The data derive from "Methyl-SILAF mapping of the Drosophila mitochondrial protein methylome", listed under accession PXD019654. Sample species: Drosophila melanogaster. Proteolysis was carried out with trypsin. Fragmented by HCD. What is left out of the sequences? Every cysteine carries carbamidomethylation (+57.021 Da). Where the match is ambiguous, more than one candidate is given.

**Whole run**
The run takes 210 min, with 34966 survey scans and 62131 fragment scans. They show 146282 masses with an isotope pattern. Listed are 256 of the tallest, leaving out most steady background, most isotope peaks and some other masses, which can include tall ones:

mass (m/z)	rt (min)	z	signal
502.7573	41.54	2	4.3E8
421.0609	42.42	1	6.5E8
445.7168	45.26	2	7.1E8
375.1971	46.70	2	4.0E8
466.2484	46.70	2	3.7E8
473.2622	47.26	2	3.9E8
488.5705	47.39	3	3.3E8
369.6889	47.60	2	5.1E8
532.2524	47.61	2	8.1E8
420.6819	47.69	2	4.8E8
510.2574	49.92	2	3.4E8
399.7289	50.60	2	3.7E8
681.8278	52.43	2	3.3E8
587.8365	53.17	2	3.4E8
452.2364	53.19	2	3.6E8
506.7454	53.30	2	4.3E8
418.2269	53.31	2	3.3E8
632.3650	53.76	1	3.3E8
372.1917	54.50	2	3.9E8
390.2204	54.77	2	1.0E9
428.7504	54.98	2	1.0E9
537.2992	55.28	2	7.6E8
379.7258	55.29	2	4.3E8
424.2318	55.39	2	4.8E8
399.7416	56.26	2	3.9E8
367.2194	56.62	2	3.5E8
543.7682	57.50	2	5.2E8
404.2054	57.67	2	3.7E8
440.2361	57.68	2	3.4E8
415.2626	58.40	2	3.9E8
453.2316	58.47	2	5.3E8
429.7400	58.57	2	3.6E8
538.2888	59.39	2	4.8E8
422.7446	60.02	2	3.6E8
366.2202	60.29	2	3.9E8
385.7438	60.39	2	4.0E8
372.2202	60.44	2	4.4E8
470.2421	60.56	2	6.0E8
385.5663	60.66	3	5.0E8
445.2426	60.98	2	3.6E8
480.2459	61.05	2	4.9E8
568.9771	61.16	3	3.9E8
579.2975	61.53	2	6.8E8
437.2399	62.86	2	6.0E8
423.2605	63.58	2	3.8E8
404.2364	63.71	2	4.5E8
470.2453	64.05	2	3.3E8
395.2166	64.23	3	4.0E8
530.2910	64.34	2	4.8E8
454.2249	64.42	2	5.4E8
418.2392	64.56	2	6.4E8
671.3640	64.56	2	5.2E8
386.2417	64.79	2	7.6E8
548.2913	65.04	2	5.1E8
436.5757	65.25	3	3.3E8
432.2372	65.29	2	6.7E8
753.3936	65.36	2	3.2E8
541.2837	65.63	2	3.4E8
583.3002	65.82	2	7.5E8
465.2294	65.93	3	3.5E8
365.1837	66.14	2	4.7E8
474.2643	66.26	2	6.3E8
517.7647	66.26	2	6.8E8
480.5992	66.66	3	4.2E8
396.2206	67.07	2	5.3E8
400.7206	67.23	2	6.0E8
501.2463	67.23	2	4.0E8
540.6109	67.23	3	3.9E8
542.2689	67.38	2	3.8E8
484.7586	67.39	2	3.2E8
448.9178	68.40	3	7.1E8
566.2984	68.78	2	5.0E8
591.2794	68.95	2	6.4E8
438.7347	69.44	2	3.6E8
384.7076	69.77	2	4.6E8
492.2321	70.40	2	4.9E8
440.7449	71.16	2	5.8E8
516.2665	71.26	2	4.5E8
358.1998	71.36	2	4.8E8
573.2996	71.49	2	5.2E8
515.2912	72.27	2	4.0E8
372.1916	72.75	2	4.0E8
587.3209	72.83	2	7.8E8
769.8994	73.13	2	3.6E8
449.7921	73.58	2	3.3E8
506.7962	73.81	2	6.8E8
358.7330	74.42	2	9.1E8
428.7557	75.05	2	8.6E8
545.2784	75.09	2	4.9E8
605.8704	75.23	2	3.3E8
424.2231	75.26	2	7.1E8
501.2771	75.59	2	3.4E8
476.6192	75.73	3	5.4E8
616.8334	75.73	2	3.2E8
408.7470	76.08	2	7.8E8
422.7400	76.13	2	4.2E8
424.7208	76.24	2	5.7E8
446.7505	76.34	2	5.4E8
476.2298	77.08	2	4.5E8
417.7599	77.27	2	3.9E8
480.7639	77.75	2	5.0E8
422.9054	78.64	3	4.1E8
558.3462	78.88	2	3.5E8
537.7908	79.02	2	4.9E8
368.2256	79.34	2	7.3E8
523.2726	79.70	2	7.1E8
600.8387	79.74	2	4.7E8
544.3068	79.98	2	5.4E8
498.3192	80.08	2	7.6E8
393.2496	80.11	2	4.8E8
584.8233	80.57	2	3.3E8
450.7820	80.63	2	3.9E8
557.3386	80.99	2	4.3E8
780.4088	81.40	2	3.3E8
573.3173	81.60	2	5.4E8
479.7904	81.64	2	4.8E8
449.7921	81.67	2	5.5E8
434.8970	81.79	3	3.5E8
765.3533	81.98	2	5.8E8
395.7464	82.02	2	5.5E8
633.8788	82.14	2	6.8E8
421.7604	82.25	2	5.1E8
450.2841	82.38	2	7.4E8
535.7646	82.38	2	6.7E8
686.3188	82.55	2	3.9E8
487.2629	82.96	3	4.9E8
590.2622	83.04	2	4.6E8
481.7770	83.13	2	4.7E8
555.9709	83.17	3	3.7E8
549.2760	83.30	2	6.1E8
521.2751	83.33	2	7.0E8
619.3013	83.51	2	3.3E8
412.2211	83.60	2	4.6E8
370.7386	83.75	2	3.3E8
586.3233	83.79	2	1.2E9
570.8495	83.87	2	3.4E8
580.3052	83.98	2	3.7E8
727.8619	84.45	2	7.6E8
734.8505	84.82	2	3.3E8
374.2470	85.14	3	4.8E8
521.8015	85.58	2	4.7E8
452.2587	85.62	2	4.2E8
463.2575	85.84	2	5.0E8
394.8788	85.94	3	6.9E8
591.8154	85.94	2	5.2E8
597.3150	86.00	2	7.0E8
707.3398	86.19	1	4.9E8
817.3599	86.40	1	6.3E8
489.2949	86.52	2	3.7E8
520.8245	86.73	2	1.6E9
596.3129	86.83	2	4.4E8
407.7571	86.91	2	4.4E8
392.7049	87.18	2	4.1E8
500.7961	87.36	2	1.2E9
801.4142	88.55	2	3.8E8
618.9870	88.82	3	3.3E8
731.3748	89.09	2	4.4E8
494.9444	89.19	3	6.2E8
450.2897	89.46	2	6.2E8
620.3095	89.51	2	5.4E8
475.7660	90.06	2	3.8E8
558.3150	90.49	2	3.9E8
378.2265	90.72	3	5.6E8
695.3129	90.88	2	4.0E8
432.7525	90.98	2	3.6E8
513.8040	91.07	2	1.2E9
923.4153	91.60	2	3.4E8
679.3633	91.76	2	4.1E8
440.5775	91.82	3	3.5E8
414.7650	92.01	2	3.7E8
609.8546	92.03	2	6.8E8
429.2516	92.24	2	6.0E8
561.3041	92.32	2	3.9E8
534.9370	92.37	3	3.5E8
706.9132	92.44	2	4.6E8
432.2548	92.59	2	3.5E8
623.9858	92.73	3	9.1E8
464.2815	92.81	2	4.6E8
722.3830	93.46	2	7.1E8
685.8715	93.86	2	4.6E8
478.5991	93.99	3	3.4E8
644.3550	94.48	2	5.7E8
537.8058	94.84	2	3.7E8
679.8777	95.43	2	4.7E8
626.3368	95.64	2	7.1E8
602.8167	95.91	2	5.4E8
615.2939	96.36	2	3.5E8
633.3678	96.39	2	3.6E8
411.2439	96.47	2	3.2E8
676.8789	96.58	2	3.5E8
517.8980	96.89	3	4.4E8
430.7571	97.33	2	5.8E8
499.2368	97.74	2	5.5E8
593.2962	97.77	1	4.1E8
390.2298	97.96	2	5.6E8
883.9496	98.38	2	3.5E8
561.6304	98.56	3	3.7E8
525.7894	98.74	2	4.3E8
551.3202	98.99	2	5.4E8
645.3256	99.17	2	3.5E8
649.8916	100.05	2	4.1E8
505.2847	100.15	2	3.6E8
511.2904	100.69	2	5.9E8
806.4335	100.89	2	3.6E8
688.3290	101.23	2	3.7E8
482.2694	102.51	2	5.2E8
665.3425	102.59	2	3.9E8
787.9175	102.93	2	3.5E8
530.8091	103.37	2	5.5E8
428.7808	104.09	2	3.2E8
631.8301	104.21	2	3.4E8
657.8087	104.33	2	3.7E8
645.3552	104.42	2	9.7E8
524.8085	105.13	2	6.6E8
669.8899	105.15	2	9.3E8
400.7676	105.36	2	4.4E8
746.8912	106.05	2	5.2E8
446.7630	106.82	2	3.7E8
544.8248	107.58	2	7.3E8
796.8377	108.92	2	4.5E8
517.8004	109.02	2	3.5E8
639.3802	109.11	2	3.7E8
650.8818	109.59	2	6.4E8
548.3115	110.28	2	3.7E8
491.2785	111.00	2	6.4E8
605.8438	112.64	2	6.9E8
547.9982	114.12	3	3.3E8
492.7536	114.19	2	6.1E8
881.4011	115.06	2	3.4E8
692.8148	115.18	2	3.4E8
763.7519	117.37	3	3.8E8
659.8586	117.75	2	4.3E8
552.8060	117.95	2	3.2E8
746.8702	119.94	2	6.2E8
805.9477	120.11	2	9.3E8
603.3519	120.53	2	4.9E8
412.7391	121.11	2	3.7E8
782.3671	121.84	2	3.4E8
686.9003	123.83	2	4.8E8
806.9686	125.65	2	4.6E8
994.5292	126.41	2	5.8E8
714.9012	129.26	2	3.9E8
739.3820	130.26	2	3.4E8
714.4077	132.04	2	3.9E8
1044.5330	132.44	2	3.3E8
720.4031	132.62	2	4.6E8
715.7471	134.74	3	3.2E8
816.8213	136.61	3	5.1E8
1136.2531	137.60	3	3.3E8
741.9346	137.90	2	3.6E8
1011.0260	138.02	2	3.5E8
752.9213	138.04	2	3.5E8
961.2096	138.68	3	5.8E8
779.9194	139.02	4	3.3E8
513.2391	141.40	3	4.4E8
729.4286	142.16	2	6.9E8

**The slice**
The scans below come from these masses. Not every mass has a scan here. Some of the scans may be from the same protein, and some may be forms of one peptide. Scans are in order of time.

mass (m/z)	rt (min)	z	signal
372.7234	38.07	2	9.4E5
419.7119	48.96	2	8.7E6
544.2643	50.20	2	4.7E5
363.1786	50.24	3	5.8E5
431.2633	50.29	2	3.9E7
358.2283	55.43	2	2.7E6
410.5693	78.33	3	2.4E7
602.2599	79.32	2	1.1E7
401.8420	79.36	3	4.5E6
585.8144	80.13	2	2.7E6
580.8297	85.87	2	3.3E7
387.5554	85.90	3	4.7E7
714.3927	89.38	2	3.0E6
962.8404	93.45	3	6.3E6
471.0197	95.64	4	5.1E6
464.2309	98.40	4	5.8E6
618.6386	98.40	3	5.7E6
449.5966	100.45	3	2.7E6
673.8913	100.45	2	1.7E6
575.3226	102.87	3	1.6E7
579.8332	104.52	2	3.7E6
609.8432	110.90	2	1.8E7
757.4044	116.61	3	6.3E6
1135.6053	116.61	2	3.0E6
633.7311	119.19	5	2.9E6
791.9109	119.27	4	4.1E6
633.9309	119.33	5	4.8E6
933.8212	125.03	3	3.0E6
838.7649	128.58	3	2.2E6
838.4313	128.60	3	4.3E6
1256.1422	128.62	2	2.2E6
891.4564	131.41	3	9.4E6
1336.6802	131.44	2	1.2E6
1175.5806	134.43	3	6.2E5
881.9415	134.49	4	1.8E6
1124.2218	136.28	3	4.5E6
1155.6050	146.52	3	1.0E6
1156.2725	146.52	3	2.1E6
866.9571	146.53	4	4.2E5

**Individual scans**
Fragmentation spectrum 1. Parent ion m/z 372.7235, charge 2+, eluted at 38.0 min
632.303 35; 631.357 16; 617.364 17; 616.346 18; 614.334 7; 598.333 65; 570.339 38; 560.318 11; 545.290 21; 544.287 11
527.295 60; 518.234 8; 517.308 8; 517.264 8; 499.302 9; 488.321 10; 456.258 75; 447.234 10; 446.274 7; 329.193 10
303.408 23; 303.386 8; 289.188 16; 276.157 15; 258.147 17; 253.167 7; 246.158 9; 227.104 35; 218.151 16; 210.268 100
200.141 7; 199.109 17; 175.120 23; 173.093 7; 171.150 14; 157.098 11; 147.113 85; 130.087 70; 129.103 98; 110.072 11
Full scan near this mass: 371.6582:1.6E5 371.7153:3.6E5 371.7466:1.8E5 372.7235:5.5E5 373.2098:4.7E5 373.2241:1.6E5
Proposed peptide: TARTPAK, 25%
Ions assigned: 129.103 = y1-H2O, 130.087 = y1-NH3, 147.113 = y1, 173.093 = b2, 200.141 = y2-H2O, 218.151 = y2, 329.193 = b3, 499.302 = a5, 527.295 = b5, 570.339 = a6, 598.333 = b6

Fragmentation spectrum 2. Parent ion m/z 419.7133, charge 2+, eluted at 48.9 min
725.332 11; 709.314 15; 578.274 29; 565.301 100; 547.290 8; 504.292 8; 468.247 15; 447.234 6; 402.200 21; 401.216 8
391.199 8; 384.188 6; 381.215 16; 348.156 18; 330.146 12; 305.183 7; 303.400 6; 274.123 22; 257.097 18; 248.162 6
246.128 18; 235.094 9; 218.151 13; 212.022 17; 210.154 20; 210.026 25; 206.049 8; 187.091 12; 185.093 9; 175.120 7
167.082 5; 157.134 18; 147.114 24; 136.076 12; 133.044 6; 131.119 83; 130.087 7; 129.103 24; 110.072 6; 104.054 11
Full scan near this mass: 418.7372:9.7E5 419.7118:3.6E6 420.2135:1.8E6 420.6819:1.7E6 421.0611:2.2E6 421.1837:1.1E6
Proposed peptide: LCPSYAK, 99%
Ions assigned: 129.103 = y1-H2O, 130.087 = y1-NH3, 133.044 = Imm-C(cam), 136.076 = Imm-Y, 147.114 = y1, 218.151 = y2, 246.128 = a2, 274.123 = b2, 330.146 = int(PSY-H2O), 348.156 = int(PSY), 381.215 = y3, 468.247 = y4, 547.290 = y5-H2O, 565.301 = y5, 725.332 = y6

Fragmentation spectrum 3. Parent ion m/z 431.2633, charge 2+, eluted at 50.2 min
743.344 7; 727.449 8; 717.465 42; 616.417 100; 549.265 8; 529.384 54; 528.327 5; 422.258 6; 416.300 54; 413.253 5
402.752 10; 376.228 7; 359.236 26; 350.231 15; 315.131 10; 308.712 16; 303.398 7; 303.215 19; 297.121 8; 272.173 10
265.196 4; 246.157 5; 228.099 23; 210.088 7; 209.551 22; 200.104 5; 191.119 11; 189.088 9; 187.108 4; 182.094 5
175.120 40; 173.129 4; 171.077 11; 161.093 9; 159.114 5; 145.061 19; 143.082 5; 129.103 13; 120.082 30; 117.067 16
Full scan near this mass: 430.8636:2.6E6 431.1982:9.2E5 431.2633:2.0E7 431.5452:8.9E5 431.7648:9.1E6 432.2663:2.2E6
Proposed peptide: GSTSLLKR, 99%
Ions assigned: 117.067 = a2, 145.061 = b2, 161.093 = int(ST-CO), 171.077 = int(ST-H2O), 175.120 = y1, 189.088 = int(ST), 228.099 = b3-H2O, 265.196 = y4++, 303.215 = y2, 308.712 = y5++, 315.131 = b4-H2O, 350.231 = y6-H2O++, 359.236 = y6++, 402.752 = y7++, 416.300 = y3, 422.258 = prec-H2O++, 529.384 = y4, 616.417 = y5, 717.465 = y6

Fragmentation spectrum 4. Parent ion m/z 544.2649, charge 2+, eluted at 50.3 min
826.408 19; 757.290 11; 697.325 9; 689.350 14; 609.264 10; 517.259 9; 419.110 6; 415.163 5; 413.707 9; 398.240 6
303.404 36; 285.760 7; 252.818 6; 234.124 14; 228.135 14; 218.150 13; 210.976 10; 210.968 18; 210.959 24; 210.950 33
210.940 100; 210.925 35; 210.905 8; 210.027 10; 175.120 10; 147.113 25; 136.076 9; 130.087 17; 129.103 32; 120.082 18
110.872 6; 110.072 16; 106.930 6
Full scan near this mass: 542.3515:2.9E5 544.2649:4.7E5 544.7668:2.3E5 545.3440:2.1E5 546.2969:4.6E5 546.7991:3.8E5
Proposed peptide: NFHDNEIAK, 90%
Ions assigned: 110.072 = Imm-H, 120.082 = Imm-F, 129.103 = y1-H2O, 130.087 = y1-NH3, 147.113 = y1, 218.150 = y2, 234.124 = a2, 413.707 = y7++, 689.350 = y6, 757.290 = b6, 826.408 = y7

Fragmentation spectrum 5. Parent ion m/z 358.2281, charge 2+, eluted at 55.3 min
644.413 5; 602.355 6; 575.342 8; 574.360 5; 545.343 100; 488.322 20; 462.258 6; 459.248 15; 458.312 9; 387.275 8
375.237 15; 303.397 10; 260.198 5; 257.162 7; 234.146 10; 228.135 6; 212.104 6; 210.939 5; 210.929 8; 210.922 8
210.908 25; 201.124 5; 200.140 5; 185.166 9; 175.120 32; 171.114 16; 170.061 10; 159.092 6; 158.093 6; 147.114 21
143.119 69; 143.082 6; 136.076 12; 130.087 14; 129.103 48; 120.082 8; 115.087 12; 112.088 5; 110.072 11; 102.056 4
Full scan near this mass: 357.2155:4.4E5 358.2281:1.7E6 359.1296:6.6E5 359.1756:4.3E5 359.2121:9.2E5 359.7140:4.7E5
Proposed peptide: AVSAIVR, 90%
Ions assigned: 112.088 = Imm-R-NH3, 143.119 = a2, 158.093 = y1-NH3, 171.114 = b2, 175.120 = y1, 257.162 = y2-NH3, 387.275 = y3, 458.312 = y4, 545.343 = y5, 644.413 = y6

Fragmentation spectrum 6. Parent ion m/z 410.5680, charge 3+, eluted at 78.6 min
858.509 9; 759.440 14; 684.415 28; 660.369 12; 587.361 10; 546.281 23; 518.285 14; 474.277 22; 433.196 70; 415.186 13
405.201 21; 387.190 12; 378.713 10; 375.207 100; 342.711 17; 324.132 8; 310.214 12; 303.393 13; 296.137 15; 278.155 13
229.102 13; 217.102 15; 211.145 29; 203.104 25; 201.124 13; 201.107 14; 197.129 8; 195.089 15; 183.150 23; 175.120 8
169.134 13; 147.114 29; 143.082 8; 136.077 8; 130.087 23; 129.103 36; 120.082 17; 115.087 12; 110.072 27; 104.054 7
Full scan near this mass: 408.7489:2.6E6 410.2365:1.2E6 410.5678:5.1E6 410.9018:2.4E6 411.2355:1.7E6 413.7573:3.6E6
Proposed peptide: HGTHLPLVPMK, 99%
Ions assigned: 104.054 = Imm-M, 110.072 = Imm-H, 129.103 = y1-H2O, 130.087 = y1-NH3, 147.114 = y1, 169.134 = int(VP-CO), 183.150 = int(LP-CO), 195.089 = b2, 197.129 = int(VP), 201.107 = int(PM-CO), 211.145 = int(LP), 217.102 = b4++, 229.102 = int(PM), 278.155 = y2, 296.137 = b3, 310.214 = int(PLV), 342.711 = y6++, 375.207 = y3, 378.713 = b7++, 405.201 = a4, 415.186 = b4-H2O, 433.196 = b4, 474.277 = y4, 518.285 = a5, 546.281 = b5, 587.361 = y5, 684.415 = y6

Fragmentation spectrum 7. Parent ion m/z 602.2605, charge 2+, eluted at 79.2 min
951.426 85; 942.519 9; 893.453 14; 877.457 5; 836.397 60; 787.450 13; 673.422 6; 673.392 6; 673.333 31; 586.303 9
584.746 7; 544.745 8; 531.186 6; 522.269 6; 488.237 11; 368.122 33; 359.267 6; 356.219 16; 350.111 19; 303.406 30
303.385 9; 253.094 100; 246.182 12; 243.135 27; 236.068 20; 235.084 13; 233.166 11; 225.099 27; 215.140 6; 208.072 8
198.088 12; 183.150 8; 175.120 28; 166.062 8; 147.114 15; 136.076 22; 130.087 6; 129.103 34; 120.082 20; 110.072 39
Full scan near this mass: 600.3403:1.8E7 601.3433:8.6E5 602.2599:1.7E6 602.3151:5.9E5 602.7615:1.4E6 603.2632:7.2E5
Proposed peptide: DHDYSTYFR, 99%
Ions assigned: 110.072 = Imm-H, 120.082 = Imm-F, 136.076 = Imm-Y, 175.120 = y1, 225.099 = a2, 235.084 = b2-H2O, 253.094 = b2, 350.111 = b3-H2O, 368.122 = b3, 531.186 = b4, 544.745 = y8++, 586.303 = y4, 673.333 = y5, 836.397 = y6, 951.426 = y7

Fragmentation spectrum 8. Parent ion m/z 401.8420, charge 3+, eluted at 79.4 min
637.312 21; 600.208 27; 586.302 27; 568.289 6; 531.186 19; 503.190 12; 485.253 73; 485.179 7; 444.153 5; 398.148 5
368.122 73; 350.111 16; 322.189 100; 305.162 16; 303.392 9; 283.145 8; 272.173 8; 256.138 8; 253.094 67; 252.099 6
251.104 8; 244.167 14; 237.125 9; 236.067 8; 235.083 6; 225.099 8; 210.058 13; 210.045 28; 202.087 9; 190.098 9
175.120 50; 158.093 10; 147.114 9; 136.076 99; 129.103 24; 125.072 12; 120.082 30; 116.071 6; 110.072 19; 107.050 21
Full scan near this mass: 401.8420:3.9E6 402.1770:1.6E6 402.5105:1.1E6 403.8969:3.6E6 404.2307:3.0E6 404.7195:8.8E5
The same neutral mass as scan 7, at another charge and at about the same time. Shared peaks include that scan's b2, b3, b4, y1 and y4.
Proposed peptide: DHDYSTYFR, 99%
Ions assigned: 110.072 = Imm-H, 120.082 = Imm-F, 136.076 = Imm-Y, 158.093 = y1-NH3, 175.120 = y1, 225.099 = a2, 235.083 = b2-H2O, 251.104 = int(YS), 253.094 = b2, 305.162 = y2-NH3, 322.189 = y2, 350.111 = b3-H2O, 368.122 = b3, 485.253 = y3, 503.190 = a4, 531.186 = b4, 568.289 = y4-H2O, 586.302 = y4, 600.208 = b5-H2O

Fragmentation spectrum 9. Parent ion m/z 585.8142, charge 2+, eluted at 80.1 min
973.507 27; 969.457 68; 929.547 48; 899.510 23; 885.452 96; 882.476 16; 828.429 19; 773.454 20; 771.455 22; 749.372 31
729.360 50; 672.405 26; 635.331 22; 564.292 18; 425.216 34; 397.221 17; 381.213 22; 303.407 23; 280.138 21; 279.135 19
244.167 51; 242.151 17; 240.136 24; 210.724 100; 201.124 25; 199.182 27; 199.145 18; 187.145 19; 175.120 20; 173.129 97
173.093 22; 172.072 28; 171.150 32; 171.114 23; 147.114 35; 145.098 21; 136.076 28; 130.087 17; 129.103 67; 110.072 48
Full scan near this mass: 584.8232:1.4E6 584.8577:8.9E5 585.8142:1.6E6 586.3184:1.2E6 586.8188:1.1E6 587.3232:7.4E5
Proposed peptide: ATIGVANYYAK, 99%
Ions assigned: 129.103 = y1-H2O, 130.087 = y1-NH3, 136.076 = Imm-Y, 145.098 = a2, 147.114 = y1, 173.093 = b2, 201.124 = y2-NH3, 381.213 = y3, 729.360 = y6, 828.429 = y7, 885.452 = y8

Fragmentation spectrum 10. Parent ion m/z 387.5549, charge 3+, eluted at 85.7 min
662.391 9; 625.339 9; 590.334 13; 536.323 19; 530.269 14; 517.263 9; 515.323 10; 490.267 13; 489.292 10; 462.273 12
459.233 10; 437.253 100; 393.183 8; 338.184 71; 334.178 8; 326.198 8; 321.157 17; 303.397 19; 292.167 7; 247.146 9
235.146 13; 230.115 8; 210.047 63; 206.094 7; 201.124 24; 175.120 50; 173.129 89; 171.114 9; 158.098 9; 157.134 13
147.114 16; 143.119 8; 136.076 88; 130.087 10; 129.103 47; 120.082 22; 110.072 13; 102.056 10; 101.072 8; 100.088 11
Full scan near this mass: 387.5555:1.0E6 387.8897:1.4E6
Proposed peptide: YKLGYVVYR, 98%
Ions assigned: 136.076 = Imm-Y, 143.119 = int(LG-CO), 171.114 = int(LG), 175.120 = y1, 292.167 = b2, 321.157 = y2-NH3, 334.178 = int(LGY), 338.184 = y2, 437.253 = y3, 462.273 = b4, 536.323 = y4, 625.339 = b5

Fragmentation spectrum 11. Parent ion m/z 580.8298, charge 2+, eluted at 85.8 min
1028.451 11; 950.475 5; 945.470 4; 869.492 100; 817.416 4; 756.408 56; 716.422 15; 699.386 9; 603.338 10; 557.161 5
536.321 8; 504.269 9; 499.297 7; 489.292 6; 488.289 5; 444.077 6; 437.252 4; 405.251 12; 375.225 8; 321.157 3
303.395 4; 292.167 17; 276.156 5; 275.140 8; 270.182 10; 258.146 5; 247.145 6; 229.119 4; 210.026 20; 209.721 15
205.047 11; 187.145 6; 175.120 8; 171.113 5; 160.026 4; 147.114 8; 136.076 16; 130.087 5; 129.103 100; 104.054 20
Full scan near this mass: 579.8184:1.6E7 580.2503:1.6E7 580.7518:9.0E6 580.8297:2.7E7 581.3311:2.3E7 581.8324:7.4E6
Same neutral mass as scan 10, at another charge and at about the same time. Shared peaks include scan 10's b2, y1, y3 and y4.
Proposed peptide: YKLGYVVYR, 99%
Ions assigned: 136.076 = Imm-Y, 171.113 = int(LG), 175.120 = y1, 275.140 = b2-NH3, 292.167 = b2, 321.157 = y2-NH3, 405.251 = b3, 437.252 = y3, 499.297 = y8++, 536.321 = y4, 699.386 = y5, 756.408 = y6, 869.492 = y7

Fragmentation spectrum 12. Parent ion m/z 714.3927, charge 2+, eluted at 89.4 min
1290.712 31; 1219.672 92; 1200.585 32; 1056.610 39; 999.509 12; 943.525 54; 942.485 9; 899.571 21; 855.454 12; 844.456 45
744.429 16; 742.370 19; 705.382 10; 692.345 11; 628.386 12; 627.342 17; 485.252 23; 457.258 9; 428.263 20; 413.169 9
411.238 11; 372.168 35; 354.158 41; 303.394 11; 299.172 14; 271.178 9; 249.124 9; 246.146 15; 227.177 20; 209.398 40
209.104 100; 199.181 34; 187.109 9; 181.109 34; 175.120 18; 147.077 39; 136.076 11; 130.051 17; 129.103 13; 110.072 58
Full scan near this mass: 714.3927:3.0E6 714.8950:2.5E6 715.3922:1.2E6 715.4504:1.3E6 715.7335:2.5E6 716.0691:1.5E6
Proposed peptide: HAYIVSESIPGVR, 99%
Ions assigned: 110.072 = Imm-H, 136.076 = Imm-Y, 175.120 = y1, 181.109 = a2, 187.109 = int(VS), 209.104 = b2, 354.158 = b3-H2O, 372.168 = b3, 411.238 = y4-NH3, 428.263 = y4, 457.258 = a4, 485.252 = b4, 628.386 = y6, 705.382 = prec-H2O++, 844.456 = y8, 943.525 = y9, 1056.610 = y10, 1219.672 = y11, 1290.712 = y12
Looks chimeric with: ILSNGSIDMAHLR (2+), giving 227.177 = b2, 627.342 = y5, 742.370 = y6, 855.454 = y7, 942.485 = y8, 999.509 = y9, 1200.585 = y11

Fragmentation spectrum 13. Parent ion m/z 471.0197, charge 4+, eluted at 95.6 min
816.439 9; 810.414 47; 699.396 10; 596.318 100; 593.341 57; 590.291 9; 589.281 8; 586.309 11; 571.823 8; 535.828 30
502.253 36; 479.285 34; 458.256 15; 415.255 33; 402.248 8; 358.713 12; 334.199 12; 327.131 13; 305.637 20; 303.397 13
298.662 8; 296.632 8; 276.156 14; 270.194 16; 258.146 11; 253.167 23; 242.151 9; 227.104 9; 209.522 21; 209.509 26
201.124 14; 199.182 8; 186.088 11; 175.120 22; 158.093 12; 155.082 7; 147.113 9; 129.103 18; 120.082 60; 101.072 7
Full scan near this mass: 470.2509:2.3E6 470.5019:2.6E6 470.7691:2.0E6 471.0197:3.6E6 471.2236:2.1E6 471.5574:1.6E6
Proposed peptide: LRPNDVDIQLLANSRR isolated at M+1, 99%
Ions assigned: 101.072 = Imm-Q, 158.093 = y1-NH3, 175.120 = y1, 186.088 = int(AN), 242.151 = int(IQ), 253.167 = b2-NH3, 270.194 = b2, 298.662 = b5++, 327.131 = int(PND), 358.713 = y6++, 415.255 = y7++, 479.285 = y8++, 535.828 = y9++, 586.309 = y5-NH3, 593.341 = y10++, 596.318 = b5, 699.396 = y6-NH3, 810.414 = b7

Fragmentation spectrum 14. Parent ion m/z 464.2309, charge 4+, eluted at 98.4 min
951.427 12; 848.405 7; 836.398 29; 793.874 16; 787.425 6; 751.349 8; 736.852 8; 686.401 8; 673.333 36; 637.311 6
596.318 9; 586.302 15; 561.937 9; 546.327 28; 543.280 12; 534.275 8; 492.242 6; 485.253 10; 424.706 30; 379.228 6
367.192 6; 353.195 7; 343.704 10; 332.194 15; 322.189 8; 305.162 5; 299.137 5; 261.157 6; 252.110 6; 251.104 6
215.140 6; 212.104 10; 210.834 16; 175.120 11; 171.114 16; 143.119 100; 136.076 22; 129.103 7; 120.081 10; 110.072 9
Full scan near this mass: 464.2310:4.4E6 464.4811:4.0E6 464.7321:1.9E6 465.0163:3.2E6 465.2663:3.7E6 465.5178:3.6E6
Compared with scan 7, the neutral mass is about 650.39 Da heavier. Recurring here: scan 7's y1, y4, y5, y6 and y7.
Proposed peptide: GLPNIRDHDYSTYFR, 99%
Ions assigned: 110.072 = Imm-H, 120.081 = Imm-F, 136.076 = Imm-Y, 143.119 = a2, 171.114 = b2, 175.120 = y1, 212.104 = int(PN), 251.104 = int(YS), 305.162 = y2-NH3, 322.189 = y2, 485.253 = y3, 561.937 = y13+++, 586.302 = y4, 596.318 = int(PNIRD), 673.333 = y5, 736.852 = y11++, 793.874 = y12++, 836.398 = y6, 951.427 = y7
Looks chimeric with: NHIVHVSPSNLITIAGGK (4+), giving 252.110 = b2, 261.157 = y3, 332.194 = y4, 546.327 = y6, 787.425 = b7

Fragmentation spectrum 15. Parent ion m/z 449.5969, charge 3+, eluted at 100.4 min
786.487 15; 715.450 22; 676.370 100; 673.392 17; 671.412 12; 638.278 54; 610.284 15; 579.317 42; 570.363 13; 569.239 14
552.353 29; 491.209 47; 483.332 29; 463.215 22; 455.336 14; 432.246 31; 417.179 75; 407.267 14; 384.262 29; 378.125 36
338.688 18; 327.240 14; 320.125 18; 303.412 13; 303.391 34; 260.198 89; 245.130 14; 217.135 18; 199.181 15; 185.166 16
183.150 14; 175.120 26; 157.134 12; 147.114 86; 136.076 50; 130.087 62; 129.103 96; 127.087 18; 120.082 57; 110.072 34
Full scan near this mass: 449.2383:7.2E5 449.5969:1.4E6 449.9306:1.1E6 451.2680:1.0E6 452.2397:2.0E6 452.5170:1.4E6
Proposed peptide: KVVGVSTPFGDIK, 99%
Ions assigned: 120.082 = Imm-F, 129.103 = y1-H2O, 130.087 = y1-NH3, 147.114 = y1, 217.135 = int(PF-CO), 245.130 = int(PF), 260.198 = y2, 320.125 = int(FGD), 327.240 = b3, 338.688 = y6++, 384.262 = b4, 417.179 = int(PFGD), 432.246 = y4, 455.336 = a5, 483.332 = b5, 552.353 = b6-H2O, 570.363 = b6, 579.317 = y5, 671.412 = b7, 676.370 = y6

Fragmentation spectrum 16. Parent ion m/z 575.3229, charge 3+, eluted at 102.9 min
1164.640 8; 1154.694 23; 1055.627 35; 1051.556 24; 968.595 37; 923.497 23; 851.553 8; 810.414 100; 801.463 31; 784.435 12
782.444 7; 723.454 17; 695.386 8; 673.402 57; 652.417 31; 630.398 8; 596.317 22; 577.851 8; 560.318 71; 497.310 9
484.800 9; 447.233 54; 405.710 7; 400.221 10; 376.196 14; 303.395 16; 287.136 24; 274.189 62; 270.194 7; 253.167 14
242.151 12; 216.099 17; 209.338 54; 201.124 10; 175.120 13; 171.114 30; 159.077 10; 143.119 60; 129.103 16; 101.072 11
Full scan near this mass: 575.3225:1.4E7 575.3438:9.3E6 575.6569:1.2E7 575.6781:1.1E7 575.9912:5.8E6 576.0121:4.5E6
Proposed peptide: LRPNDVDIQLLANSR, 99%
Ions assigned: 101.072 = Imm-Q, 175.120 = y1, 242.151 = int(IQ), 253.167 = b2-NH3, 270.194 = b2, 376.196 = y3, 405.710 = b7++, 447.233 = y4, 560.318 = y5, 596.317 = b5, 673.402 = y6, 695.386 = b6, 784.435 = y7-NH3, 801.463 = y7, 810.414 = b7, 923.497 = b8, 1051.556 = b9, 1164.640 = b10
Looks chimeric with: AVTGGAIVSPQLIKDVR (3+), giving 171.114 = b2, 274.189 = y2, 630.398 = y5, 968.595 = y8, 1055.627 = y9, 1154.694 = y10

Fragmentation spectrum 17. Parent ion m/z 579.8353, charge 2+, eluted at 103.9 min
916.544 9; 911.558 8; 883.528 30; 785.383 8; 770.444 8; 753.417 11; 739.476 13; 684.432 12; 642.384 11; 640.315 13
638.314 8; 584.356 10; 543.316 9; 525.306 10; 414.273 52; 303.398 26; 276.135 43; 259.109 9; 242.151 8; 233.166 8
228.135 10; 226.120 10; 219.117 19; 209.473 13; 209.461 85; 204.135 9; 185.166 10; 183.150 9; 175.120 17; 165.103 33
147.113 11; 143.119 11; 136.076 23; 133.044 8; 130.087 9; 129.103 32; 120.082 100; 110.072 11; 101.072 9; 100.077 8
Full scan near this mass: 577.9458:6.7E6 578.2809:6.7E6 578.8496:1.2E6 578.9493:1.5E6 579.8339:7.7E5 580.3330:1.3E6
Proposed peptide: FQLQVEPLGK, 99%
Ions assigned: 101.072 = Imm-Q, 120.082 = Imm-F, 129.103 = y1-H2O, 130.087 = y1-NH3, 147.113 = y1, 204.135 = y2, 228.135 = int(QV), 242.151 = int(QL), 259.109 = b2-NH3, 276.135 = b2, 414.273 = y4, 525.306 = y5-H2O, 543.316 = y5, 642.384 = y6, 753.417 = y7-NH3, 770.444 = y7, 883.528 = y8

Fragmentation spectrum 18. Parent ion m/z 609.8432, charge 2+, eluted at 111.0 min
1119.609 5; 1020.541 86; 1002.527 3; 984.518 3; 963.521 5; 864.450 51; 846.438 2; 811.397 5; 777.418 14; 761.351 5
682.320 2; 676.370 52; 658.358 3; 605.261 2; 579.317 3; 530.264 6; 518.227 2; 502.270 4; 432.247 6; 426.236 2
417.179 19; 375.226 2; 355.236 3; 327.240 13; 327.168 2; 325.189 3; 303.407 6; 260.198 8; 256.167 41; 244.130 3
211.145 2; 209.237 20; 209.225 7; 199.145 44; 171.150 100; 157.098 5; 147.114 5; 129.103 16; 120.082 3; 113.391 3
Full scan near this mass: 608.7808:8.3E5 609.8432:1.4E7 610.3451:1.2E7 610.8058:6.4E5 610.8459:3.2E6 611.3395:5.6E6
Against scan 15, the neutral mass is about 128.10 Da lighter. Recurring here: scan 15's y1, y2, y4, y5 and y6. Shifted by that mass: that scan's b3 to 199.145 (b2 here), b4 to 256.167 (b3 here), b5 to 355.236 (b4 here).
Proposed peptide: VVGVSTPFGDIK, 99%
Ions assigned: 120.082 = Imm-F, 129.103 = y1-H2O, 147.114 = y1, 157.098 = int(VG), 171.150 = a2, 199.145 = b2, 244.130 = int(GVS), 256.167 = b3, 260.198 = y2, 327.240 = a4, 355.236 = b4, 375.226 = y3, 417.179 = int(PFGD), 432.247 = y4, 530.264 = int(PFGDI), 579.317 = y5, 658.358 = y6-H2O, 676.370 = y6, 777.418 = y7, 846.438 = y8-H2O, 864.450 = y8, 963.521 = y9, 1002.527 = y10-H2O, 1020.541 = y10, 1119.609 = y11

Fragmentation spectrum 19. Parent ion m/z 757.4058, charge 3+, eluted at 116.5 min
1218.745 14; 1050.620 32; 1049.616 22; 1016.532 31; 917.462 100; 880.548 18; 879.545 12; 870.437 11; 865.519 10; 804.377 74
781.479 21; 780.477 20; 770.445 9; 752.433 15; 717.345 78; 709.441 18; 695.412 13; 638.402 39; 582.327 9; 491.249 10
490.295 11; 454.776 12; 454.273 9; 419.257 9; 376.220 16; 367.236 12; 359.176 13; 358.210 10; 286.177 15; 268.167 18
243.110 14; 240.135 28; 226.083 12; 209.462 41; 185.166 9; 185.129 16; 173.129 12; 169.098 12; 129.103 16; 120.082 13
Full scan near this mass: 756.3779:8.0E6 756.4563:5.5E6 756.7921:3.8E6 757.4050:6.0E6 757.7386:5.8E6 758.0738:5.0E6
Proposed peptide: LATVGSALGIENQVLSPEDTQK, 90%
Ions assigned: 129.103 = y1-H2O, 185.129 = b2, 243.110 = int(NQ), 268.167 = b3-H2O, 286.177 = b3, 358.210 = y3-H2O, 359.176 = y6++, 367.236 = b4-H2O, 376.220 = y3, 491.249 = y4, 582.327 = b7-H2O, 695.412 = b8-H2O, 717.345 = y6, 752.433 = b9-H2O, 770.445 = b9, 804.377 = y7, 865.519 = b10-H2O, 917.462 = y8, 1016.532 = y9

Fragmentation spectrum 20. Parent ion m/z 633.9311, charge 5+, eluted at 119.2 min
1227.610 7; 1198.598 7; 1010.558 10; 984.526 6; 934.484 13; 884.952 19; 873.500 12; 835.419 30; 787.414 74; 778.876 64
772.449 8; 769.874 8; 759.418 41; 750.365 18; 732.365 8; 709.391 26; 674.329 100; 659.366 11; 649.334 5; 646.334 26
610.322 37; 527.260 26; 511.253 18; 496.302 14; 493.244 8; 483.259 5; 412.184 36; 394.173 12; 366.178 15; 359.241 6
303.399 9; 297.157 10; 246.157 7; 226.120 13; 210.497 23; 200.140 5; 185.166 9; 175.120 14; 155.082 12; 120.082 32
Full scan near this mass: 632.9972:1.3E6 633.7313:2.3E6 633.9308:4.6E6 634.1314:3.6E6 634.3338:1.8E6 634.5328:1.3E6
Proposed peptide: REPSGFLPGAADVVVIGGGSAGCHTLYHLAR isolated at M+1, 99%
Ions assigned: 120.082 = Imm-F, 155.082 = int(PG), 175.120 = y1, 226.120 = int(PGA), 246.157 = y2, 297.157 = int(PGAA), 359.241 = y3, 366.178 = b3-NH3, 412.184 = int(PGAAD), 496.302 = y4, 511.253 = int(PGAADV), 527.260 = b5, 646.334 = a6, 649.334 = b13++, 659.366 = y5, 674.329 = b6, 750.365 = y14++, 759.418 = a7, 769.874 = y15-H2O++, 772.449 = y6, 778.876 = y15++, 787.414 = b7, 835.419 = y16++, 873.500 = y7, 884.952 = y17++, 934.484 = y18++, 1010.558 = y8, 1198.598 = b12, 1227.610 = y10

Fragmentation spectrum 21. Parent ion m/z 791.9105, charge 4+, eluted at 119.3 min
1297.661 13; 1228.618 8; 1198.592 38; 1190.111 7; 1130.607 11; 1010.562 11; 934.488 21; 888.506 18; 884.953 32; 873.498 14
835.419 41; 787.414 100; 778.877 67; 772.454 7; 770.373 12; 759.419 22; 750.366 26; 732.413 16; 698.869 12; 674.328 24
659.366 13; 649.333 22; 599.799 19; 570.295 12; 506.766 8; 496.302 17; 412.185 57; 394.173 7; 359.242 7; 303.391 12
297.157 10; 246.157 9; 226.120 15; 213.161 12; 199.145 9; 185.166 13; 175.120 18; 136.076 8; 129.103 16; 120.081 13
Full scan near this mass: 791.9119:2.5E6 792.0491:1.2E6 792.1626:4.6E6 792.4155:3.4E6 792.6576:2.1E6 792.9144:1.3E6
Proposed peptide: REPSGFLPGAADVVVIGGGSAGCHTLYHLAR, 99%
Ions assigned: 120.081 = Imm-F, 136.076 = Imm-Y, 175.120 = y1, 185.166 = int(VI-CO), 199.145 = int(VV), 213.161 = int(VI), 226.120 = int(PGA), 246.157 = y2, 297.157 = int(PGAA), 359.242 = y3, 412.185 = int(PGAAD), 496.302 = y4, 506.766 = b10++, 599.799 = b12++, 649.333 = b13++, 659.366 = y5, 674.328 = b6, 698.869 = b14++, 750.366 = y14++, 759.419 = a7, 772.454 = y6, 778.877 = y15++, 787.414 = b7, 835.419 = y16++, 873.498 = y7, 884.953 = y17++, 934.488 = y18++, 1010.562 = y8, 1198.592 = b12, 1297.661 = b13

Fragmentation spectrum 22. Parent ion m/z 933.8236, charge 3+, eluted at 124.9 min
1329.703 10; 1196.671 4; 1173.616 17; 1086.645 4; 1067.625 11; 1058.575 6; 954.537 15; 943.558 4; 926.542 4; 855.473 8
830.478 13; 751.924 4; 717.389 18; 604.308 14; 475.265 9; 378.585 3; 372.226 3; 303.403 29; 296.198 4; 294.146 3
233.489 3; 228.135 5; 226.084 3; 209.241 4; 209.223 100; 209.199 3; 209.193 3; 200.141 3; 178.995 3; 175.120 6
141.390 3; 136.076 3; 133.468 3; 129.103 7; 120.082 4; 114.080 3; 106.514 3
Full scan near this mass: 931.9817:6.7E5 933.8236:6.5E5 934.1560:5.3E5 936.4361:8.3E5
Proposed peptide: KAATNLGAQVIENCGVDDLLLEQTAR, 99%
Ions assigned: 175.120 = y1, 200.141 = b2, 228.135 = int(NL), 294.146 = y5-NH3++, 372.226 = b4, 475.265 = y4, 604.308 = y5, 717.389 = y6, 830.478 = y7, 855.473 = b9, 926.542 = y8-NH3, 943.558 = y8, 954.537 = b10, 1067.625 = b11, 1173.616 = y10, 1196.671 = b12, 1329.703 = y12

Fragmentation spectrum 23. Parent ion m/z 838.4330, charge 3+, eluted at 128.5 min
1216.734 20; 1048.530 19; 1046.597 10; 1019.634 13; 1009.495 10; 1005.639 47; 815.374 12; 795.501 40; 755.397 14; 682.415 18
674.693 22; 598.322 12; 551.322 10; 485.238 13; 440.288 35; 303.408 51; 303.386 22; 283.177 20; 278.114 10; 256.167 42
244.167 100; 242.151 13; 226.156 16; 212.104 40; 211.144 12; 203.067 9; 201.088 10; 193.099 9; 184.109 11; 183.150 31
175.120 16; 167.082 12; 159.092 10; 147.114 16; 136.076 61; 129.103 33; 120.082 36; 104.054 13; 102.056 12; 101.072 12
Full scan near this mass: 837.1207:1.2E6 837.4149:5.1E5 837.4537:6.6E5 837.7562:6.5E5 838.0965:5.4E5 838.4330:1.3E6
Proposed peptide: IQGDAICMGGYEPNPILLEPVPK isolated at M+2, 90%
Ions assigned: 101.072 = Imm-Q, 102.056 = Imm-E, 104.054 = Imm-M, 129.103 = y1-H2O, 136.076 = Imm-Y, 147.114 = y1, 183.150 = int(PI-CO), 184.109 = int(PN-CO), 211.144 = int(PI), 212.104 = int(PN), 226.156 = y2-H2O, 242.151 = b2, 244.167 = y2, 278.114 = int(GGY), 440.288 = y4, 485.238 = b5, 551.322 = y5-H2O, 598.322 = b6, 682.415 = y6, 795.501 = y7, 1005.639 = y9, 1216.734 = y11

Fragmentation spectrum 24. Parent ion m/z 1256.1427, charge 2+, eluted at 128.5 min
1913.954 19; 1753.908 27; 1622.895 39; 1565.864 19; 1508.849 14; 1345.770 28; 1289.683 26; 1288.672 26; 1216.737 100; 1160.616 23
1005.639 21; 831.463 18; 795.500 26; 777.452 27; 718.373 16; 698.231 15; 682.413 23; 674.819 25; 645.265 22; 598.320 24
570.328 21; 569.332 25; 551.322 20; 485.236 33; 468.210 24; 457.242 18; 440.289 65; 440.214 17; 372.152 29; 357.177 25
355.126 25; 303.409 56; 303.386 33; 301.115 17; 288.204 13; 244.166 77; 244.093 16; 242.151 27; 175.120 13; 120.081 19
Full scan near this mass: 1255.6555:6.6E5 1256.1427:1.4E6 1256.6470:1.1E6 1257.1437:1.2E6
Proposed peptide: IQGDAICMGGYEPNPILLEPVPK, 99%
Ions assigned: 242.151 = b2, 244.093 = int(GDA), 244.166 = y2, 301.115 = int(QGD), 357.177 = int(GDAI), 372.152 = int(QGDA), 440.289 = y4, 457.242 = a5, 468.210 = b5-NH3, 485.236 = b5, 551.322 = y5-H2O, 569.332 = y5, 570.328 = a6, 598.320 = b6, 682.413 = y6, 795.500 = y7, 1005.639 = y9, 1216.737 = y11, 1345.770 = y12, 1508.849 = y13, 1565.864 = y14, 1622.895 = y15, 1753.908 = y16, 1913.954 = y17

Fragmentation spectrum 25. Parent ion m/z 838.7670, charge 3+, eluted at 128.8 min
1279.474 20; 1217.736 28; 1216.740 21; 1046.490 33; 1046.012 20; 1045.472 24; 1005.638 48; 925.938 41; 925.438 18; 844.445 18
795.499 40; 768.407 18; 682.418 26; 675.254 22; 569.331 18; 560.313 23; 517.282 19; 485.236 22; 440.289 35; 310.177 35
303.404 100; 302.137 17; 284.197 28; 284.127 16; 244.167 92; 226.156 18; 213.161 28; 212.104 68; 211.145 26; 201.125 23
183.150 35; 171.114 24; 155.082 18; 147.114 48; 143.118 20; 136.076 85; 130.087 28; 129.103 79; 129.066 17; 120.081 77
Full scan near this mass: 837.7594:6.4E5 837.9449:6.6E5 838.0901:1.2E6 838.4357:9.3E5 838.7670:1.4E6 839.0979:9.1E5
Proposed peptide: IQGDAICMGGYEPNPILLEPVPK isolated at M+3, 90%
Ions assigned: 129.103 = y1-H2O, 130.087 = y1-NH3, 136.076 = Imm-Y, 147.114 = y1, 226.156 = y2-H2O, 244.167 = y2, 440.289 = y4, 485.236 = b5, 569.331 = y5, 682.418 = y6, 795.499 = y7, 1005.638 = y9, 1216.740 = y11, 1217.736 = y11 M+1

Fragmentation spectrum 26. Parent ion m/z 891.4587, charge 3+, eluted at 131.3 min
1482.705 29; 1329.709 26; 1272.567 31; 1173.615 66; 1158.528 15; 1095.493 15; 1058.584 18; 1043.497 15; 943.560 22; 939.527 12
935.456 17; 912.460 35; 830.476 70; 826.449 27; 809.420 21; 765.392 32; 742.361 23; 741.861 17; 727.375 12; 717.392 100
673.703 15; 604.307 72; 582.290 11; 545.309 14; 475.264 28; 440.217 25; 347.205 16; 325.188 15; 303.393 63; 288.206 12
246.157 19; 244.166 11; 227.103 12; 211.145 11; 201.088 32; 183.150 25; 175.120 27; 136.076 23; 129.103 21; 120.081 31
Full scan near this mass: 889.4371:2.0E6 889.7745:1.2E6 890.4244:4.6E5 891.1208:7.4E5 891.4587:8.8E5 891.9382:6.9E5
Proposed peptide: AATNLGAQVIENCGVDDLLLEQTAR isolated at M+1, 98%
Ions assigned: 175.120 = y1, 246.157 = y2, 347.205 = y3, 475.264 = y4, 582.290 = b7-NH3, 604.307 = y5, 717.392 = y6, 727.375 = b8, 809.420 = b9-NH3, 826.449 = b9, 830.476 = y7, 939.527 = b10, 943.560 = y8, 1058.584 = y9, 1173.615 = y10, 1329.709 = y12

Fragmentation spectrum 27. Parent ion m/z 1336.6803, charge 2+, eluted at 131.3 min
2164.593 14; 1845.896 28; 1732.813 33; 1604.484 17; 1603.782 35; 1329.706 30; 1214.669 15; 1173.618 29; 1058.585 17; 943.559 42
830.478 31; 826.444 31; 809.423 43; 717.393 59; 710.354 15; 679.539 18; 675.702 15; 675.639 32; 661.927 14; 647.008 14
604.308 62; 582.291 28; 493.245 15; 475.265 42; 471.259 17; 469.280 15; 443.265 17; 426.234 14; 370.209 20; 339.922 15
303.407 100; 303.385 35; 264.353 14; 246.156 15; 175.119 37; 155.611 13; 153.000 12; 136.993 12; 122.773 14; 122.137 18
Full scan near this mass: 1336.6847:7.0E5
Proposed peptide: AATNLGAQVIENCGVDDLLLEQTAR isolated at M+1, 99%
Ions assigned: 175.119 = y1, 246.156 = y2, 370.209 = int(LGAQ), 443.265 = a5, 471.259 = b5, 475.265 = y4, 582.291 = b7-NH3, 604.308 = y5, 710.354 = b8-NH3, 717.393 = y6, 809.423 = b9-NH3, 826.444 = b9, 830.478 = y7, 943.559 = y8, 1058.585 = y9, 1173.618 = y10, 1329.706 = y12, 1603.782 = y14, 1732.813 = y15, 1845.896 = y16

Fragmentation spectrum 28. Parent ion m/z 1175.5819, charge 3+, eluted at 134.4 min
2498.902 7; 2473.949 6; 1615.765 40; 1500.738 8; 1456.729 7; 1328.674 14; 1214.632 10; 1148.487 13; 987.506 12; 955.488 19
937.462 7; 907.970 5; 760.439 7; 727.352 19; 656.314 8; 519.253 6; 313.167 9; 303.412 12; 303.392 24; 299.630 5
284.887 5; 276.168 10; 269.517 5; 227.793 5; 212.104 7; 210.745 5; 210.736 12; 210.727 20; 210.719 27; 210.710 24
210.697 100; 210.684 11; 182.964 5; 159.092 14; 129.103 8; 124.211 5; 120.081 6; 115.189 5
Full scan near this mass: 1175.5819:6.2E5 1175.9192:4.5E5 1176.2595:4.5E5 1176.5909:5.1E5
Proposed peptide: RMLQQLEEETELDPGWIQNGGIFIAHNETR, 90%
Ions assigned: 120.081 = Imm-F, 159.092 = Imm-W, 276.168 = y2, 519.253 = y4, 656.314 = y5, 727.352 = y6, 955.488 = y17++, 987.506 = y8, 1214.632 = y11, 1328.674 = y12, 1456.729 = y13, 1500.738 = b12, 1615.765 = b13

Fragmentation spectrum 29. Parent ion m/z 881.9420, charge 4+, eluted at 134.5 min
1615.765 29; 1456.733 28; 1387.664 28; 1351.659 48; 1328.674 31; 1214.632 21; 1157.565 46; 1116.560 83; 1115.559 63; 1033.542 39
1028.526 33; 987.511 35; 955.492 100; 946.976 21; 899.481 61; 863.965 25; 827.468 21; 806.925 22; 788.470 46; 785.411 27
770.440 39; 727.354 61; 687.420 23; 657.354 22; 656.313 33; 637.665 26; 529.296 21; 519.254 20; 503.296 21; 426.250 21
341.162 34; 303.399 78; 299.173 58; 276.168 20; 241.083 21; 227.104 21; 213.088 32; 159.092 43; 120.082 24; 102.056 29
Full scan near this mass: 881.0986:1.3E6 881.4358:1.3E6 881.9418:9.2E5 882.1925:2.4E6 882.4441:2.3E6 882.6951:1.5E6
The same neutral mass as scan 28, at another charge and at about the same time. The peaks in common include that scan's y4, y5, y6, y8, y11, y12, y13 and y17++.
Proposed peptide: RMLQQLEEETELDPGWIQNGGIFIAHNETR, 99%
Ions assigned: 102.056 = Imm-E, 120.082 = Imm-F, 159.092 = Imm-W, 213.088 = int(DP), 276.168 = y2, 341.162 = int(PGW), 519.254 = y4, 529.296 = b4, 656.313 = y5, 657.354 = b5, 727.354 = y6, 770.440 = b6, 785.411 = y14++, 899.481 = b7, 946.976 = y17-NH3++, 955.492 = y17++, 987.511 = y8, 1028.526 = b8, 1157.565 = b9, 1214.632 = y11, 1328.674 = y12, 1387.664 = b11, 1456.733 = y13, 1615.765 = b13

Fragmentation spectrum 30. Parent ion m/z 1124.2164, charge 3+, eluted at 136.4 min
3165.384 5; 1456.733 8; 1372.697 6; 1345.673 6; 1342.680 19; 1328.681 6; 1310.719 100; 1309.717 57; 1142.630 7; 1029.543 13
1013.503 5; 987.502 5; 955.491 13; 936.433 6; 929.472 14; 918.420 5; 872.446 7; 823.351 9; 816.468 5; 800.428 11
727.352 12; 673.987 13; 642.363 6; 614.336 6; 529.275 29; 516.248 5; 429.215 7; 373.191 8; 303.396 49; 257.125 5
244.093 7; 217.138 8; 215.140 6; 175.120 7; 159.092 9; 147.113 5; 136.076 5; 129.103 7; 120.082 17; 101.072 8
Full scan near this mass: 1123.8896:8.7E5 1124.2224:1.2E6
Proposed peptide: MLQQLEEETELDPGWIQNGGIFIAHNETR isolated at M+2, 90%
Ions assigned: 101.072 = Imm-Q, 120.082 = Imm-F, 159.092 = Imm-W, 175.120 = y1, 217.138 = a2, 373.191 = b3, 614.336 = b5, 727.352 = y6, 955.491 = y17++, 987.502 = y8, 1328.681 = y12, 1456.733 = y13

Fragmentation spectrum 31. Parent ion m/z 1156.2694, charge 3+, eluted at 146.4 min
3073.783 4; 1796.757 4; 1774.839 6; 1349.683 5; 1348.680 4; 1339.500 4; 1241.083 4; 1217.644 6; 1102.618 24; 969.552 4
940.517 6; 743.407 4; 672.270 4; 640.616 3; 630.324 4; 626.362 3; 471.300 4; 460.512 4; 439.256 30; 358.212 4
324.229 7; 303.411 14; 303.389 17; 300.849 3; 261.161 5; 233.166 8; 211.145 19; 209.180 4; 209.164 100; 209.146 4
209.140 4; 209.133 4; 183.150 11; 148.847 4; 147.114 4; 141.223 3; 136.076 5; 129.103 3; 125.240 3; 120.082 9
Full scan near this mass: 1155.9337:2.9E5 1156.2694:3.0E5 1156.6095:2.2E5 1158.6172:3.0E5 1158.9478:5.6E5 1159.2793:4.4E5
Proposed peptide: LFPLLDPSAFVGALYSPGDGVMDPAMLCAALKK isolated at M+2, 60%
Ions assigned: 120.082 = Imm-F, 129.103 = y1-H2O, 136.076 = Imm-Y, 147.114 = y1, 233.166 = a2, 261.161 = b2, 324.229 = int(PLL), 358.212 = b3, 439.256 = int(PLLD), 471.300 = b4, 1102.618 = y10, 1217.644 = y11, 1348.680 = y12, 1349.683 = y12 M+1

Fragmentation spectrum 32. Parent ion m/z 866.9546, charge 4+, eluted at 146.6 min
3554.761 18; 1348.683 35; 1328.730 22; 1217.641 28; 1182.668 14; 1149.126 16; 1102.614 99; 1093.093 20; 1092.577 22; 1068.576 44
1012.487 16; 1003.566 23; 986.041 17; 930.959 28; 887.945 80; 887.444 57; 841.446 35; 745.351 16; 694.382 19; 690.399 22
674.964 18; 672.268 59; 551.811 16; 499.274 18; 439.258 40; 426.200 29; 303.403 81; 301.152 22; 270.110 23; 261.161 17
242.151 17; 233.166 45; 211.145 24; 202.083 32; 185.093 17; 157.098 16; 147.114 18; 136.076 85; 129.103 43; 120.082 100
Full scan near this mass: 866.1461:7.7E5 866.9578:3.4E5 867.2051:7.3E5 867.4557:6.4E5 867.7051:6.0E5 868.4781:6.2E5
Proposed peptide: LFPLLDPSAFVGALYSPGDGVMDPAMLCAALKK, 90%
Ions assigned: 120.082 = Imm-F, 129.103 = y1-H2O, 136.076 = Imm-Y, 147.114 = y1, 157.098 = int(VG), 185.093 = int(PS), 211.145 = int(PL), 233.166 = a2, 242.151 = int(GAL), 261.161 = b2, 270.110 = int(PGD), 426.200 = int(PGDGV), 439.258 = int(PLLD), 551.811 = y10++, 690.399 = y6, 887.444 = y17++, 887.945 = y17++ M+1, 930.959 = y18++, 1012.487 = y19++, 1102.614 = y10, 1182.668 = b11-H2O, 1217.641 = y11, 1328.730 = b13, 1348.683 = y12

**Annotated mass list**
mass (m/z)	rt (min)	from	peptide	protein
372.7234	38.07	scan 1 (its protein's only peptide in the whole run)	TARTPAK (only a guess)	sle, if the peptide is right (rests on one peptide)
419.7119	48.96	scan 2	LCPSYAK	FI21471p1 (T2FFP0)
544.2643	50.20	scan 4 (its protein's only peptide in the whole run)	NFHDNEIAK	Cyp28a5 (rests on one peptide)
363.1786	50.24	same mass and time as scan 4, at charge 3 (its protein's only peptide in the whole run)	NFHDNEIAK	Cyp28a5 (rests on one peptide)
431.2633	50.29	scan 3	GSTSLLKR	NdufA3
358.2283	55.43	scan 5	AVSAIVR	Tpc1
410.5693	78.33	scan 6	HGTHLPLVPMK	FI21471p1 (T2FFP0)
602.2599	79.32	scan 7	DHDYSTYFR	FI21471p1 (T2FFP0)
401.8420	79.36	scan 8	DHDYSTYFR	FI21471p1 (T2FFP0)
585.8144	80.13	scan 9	ATIGVANYYAK	NdufA3
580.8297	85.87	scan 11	YKLGYVVYR	NdufA3
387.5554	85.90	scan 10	YKLGYVVYR	NdufA3
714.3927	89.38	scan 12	HAYIVSESIPGVR	FI21471p1 (T2FFP0)
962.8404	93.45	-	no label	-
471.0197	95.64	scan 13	LRPNDVDIQLLANSRR isolated at M+1	FI21471p1 (T2FFP0)
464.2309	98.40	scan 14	GLPNIRDHDYSTYFR	FI21471p1 (T2FFP0)
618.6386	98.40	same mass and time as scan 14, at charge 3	GLPNIRDHDYSTYFR	FI21471p1 (T2FFP0)
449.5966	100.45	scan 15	KVVGVSTPFGDIK	FI21471p1 (T2FFP0)
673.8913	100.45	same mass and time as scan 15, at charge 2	KVVGVSTPFGDIK	FI21471p1 (T2FFP0)
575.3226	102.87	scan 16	LRPNDVDIQLLANSR	FI21471p1 (T2FFP0)
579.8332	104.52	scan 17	FQLQVEPLGK	Tpc1
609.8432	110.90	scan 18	VVGVSTPFGDIK	FI21471p1 (T2FFP0)
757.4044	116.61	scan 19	LATVGSALGIENQVLSPEDTQK	FI21471p1 (T2FFP0)
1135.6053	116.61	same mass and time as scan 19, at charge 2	LATVGSALGIENQVLSPEDTQK	FI21471p1 (T2FFP0)
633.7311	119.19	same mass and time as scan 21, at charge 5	REPSGFLPGAADVVVIGGGSAGCHTLYHLAR	FI21471p1 (T2FFP0)
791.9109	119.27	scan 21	REPSGFLPGAADVVVIGGGSAGCHTLYHLAR	FI21471p1 (T2FFP0)
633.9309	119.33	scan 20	REPSGFLPGAADVVVIGGGSAGCHTLYHLAR isolated at M+1	FI21471p1 (T2FFP0)
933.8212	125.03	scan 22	KAATNLGAQVIENCGVDDLLLEQTAR	FI21471p1 (T2FFP0)
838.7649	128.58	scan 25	IQGDAICMGGYEPNPILLEPVPK isolated at M+3	FI21471p1 (T2FFP0)
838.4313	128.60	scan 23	IQGDAICMGGYEPNPILLEPVPK isolated at M+2	FI21471p1 (T2FFP0)
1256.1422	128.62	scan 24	IQGDAICMGGYEPNPILLEPVPK	FI21471p1 (T2FFP0)
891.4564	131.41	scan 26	AATNLGAQVIENCGVDDLLLEQTAR isolated at M+1	FI21471p1 (T2FFP0)
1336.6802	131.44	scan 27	AATNLGAQVIENCGVDDLLLEQTAR isolated at M+1	FI21471p1 (T2FFP0)
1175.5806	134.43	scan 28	RMLQQLEEETELDPGWIQNGGIFIAHNETR	FI21471p1 (T2FFP0)
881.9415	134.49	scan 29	RMLQQLEEETELDPGWIQNGGIFIAHNETR	FI21471p1 (T2FFP0)
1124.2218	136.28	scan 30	MLQQLEEETELDPGWIQNGGIFIAHNETR isolated at M+2	FI21471p1 (T2FFP0)
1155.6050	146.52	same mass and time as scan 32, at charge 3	LFPLLDPSAFVGALYSPGDGVMDPAMLCAALKK	FI21471p1 (T2FFP0)
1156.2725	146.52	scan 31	LFPLLDPSAFVGALYSPGDGVMDPAMLCAALKK isolated at M+2 (uncertain)	FI21471p1 (T2FFP0), if the peptide is right
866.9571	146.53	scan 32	LFPLLDPSAFVGALYSPGDGVMDPAMLCAALKK	FI21471p1 (T2FFP0)

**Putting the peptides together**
- Scans 2, 6, 7, 8, 12, 13, 14, 15, 16, 18, 19, 20, 21, 22, 23, 24, 25, 26, 27, 28, 29, 30 and 32: 17 peptides of FI21471p1 (CG6385-RA, T2FFP0). These scans cover residues 40-70, 98-142, 149-228, 231-243, 262-323 and 347-353 of its 907 residues. Scan 31 may belong here too.
- Scans 3, 9, 10 and 11: 3 peptides of NADH dehydrogenase [ubiquinone] 1 alpha subcomplex subunit 3 (NdufA3, Q9W380). These scans cover residues 8-15, 37-47 and 54-62 of its 77 residues.
- Scans 5 and 17: 2 peptides of Mitochondrial thiamine pyrophosphate carrier (Tpc1, Q7K0L7). These scans cover residues 56-65 and 181-187 of its 332 residues.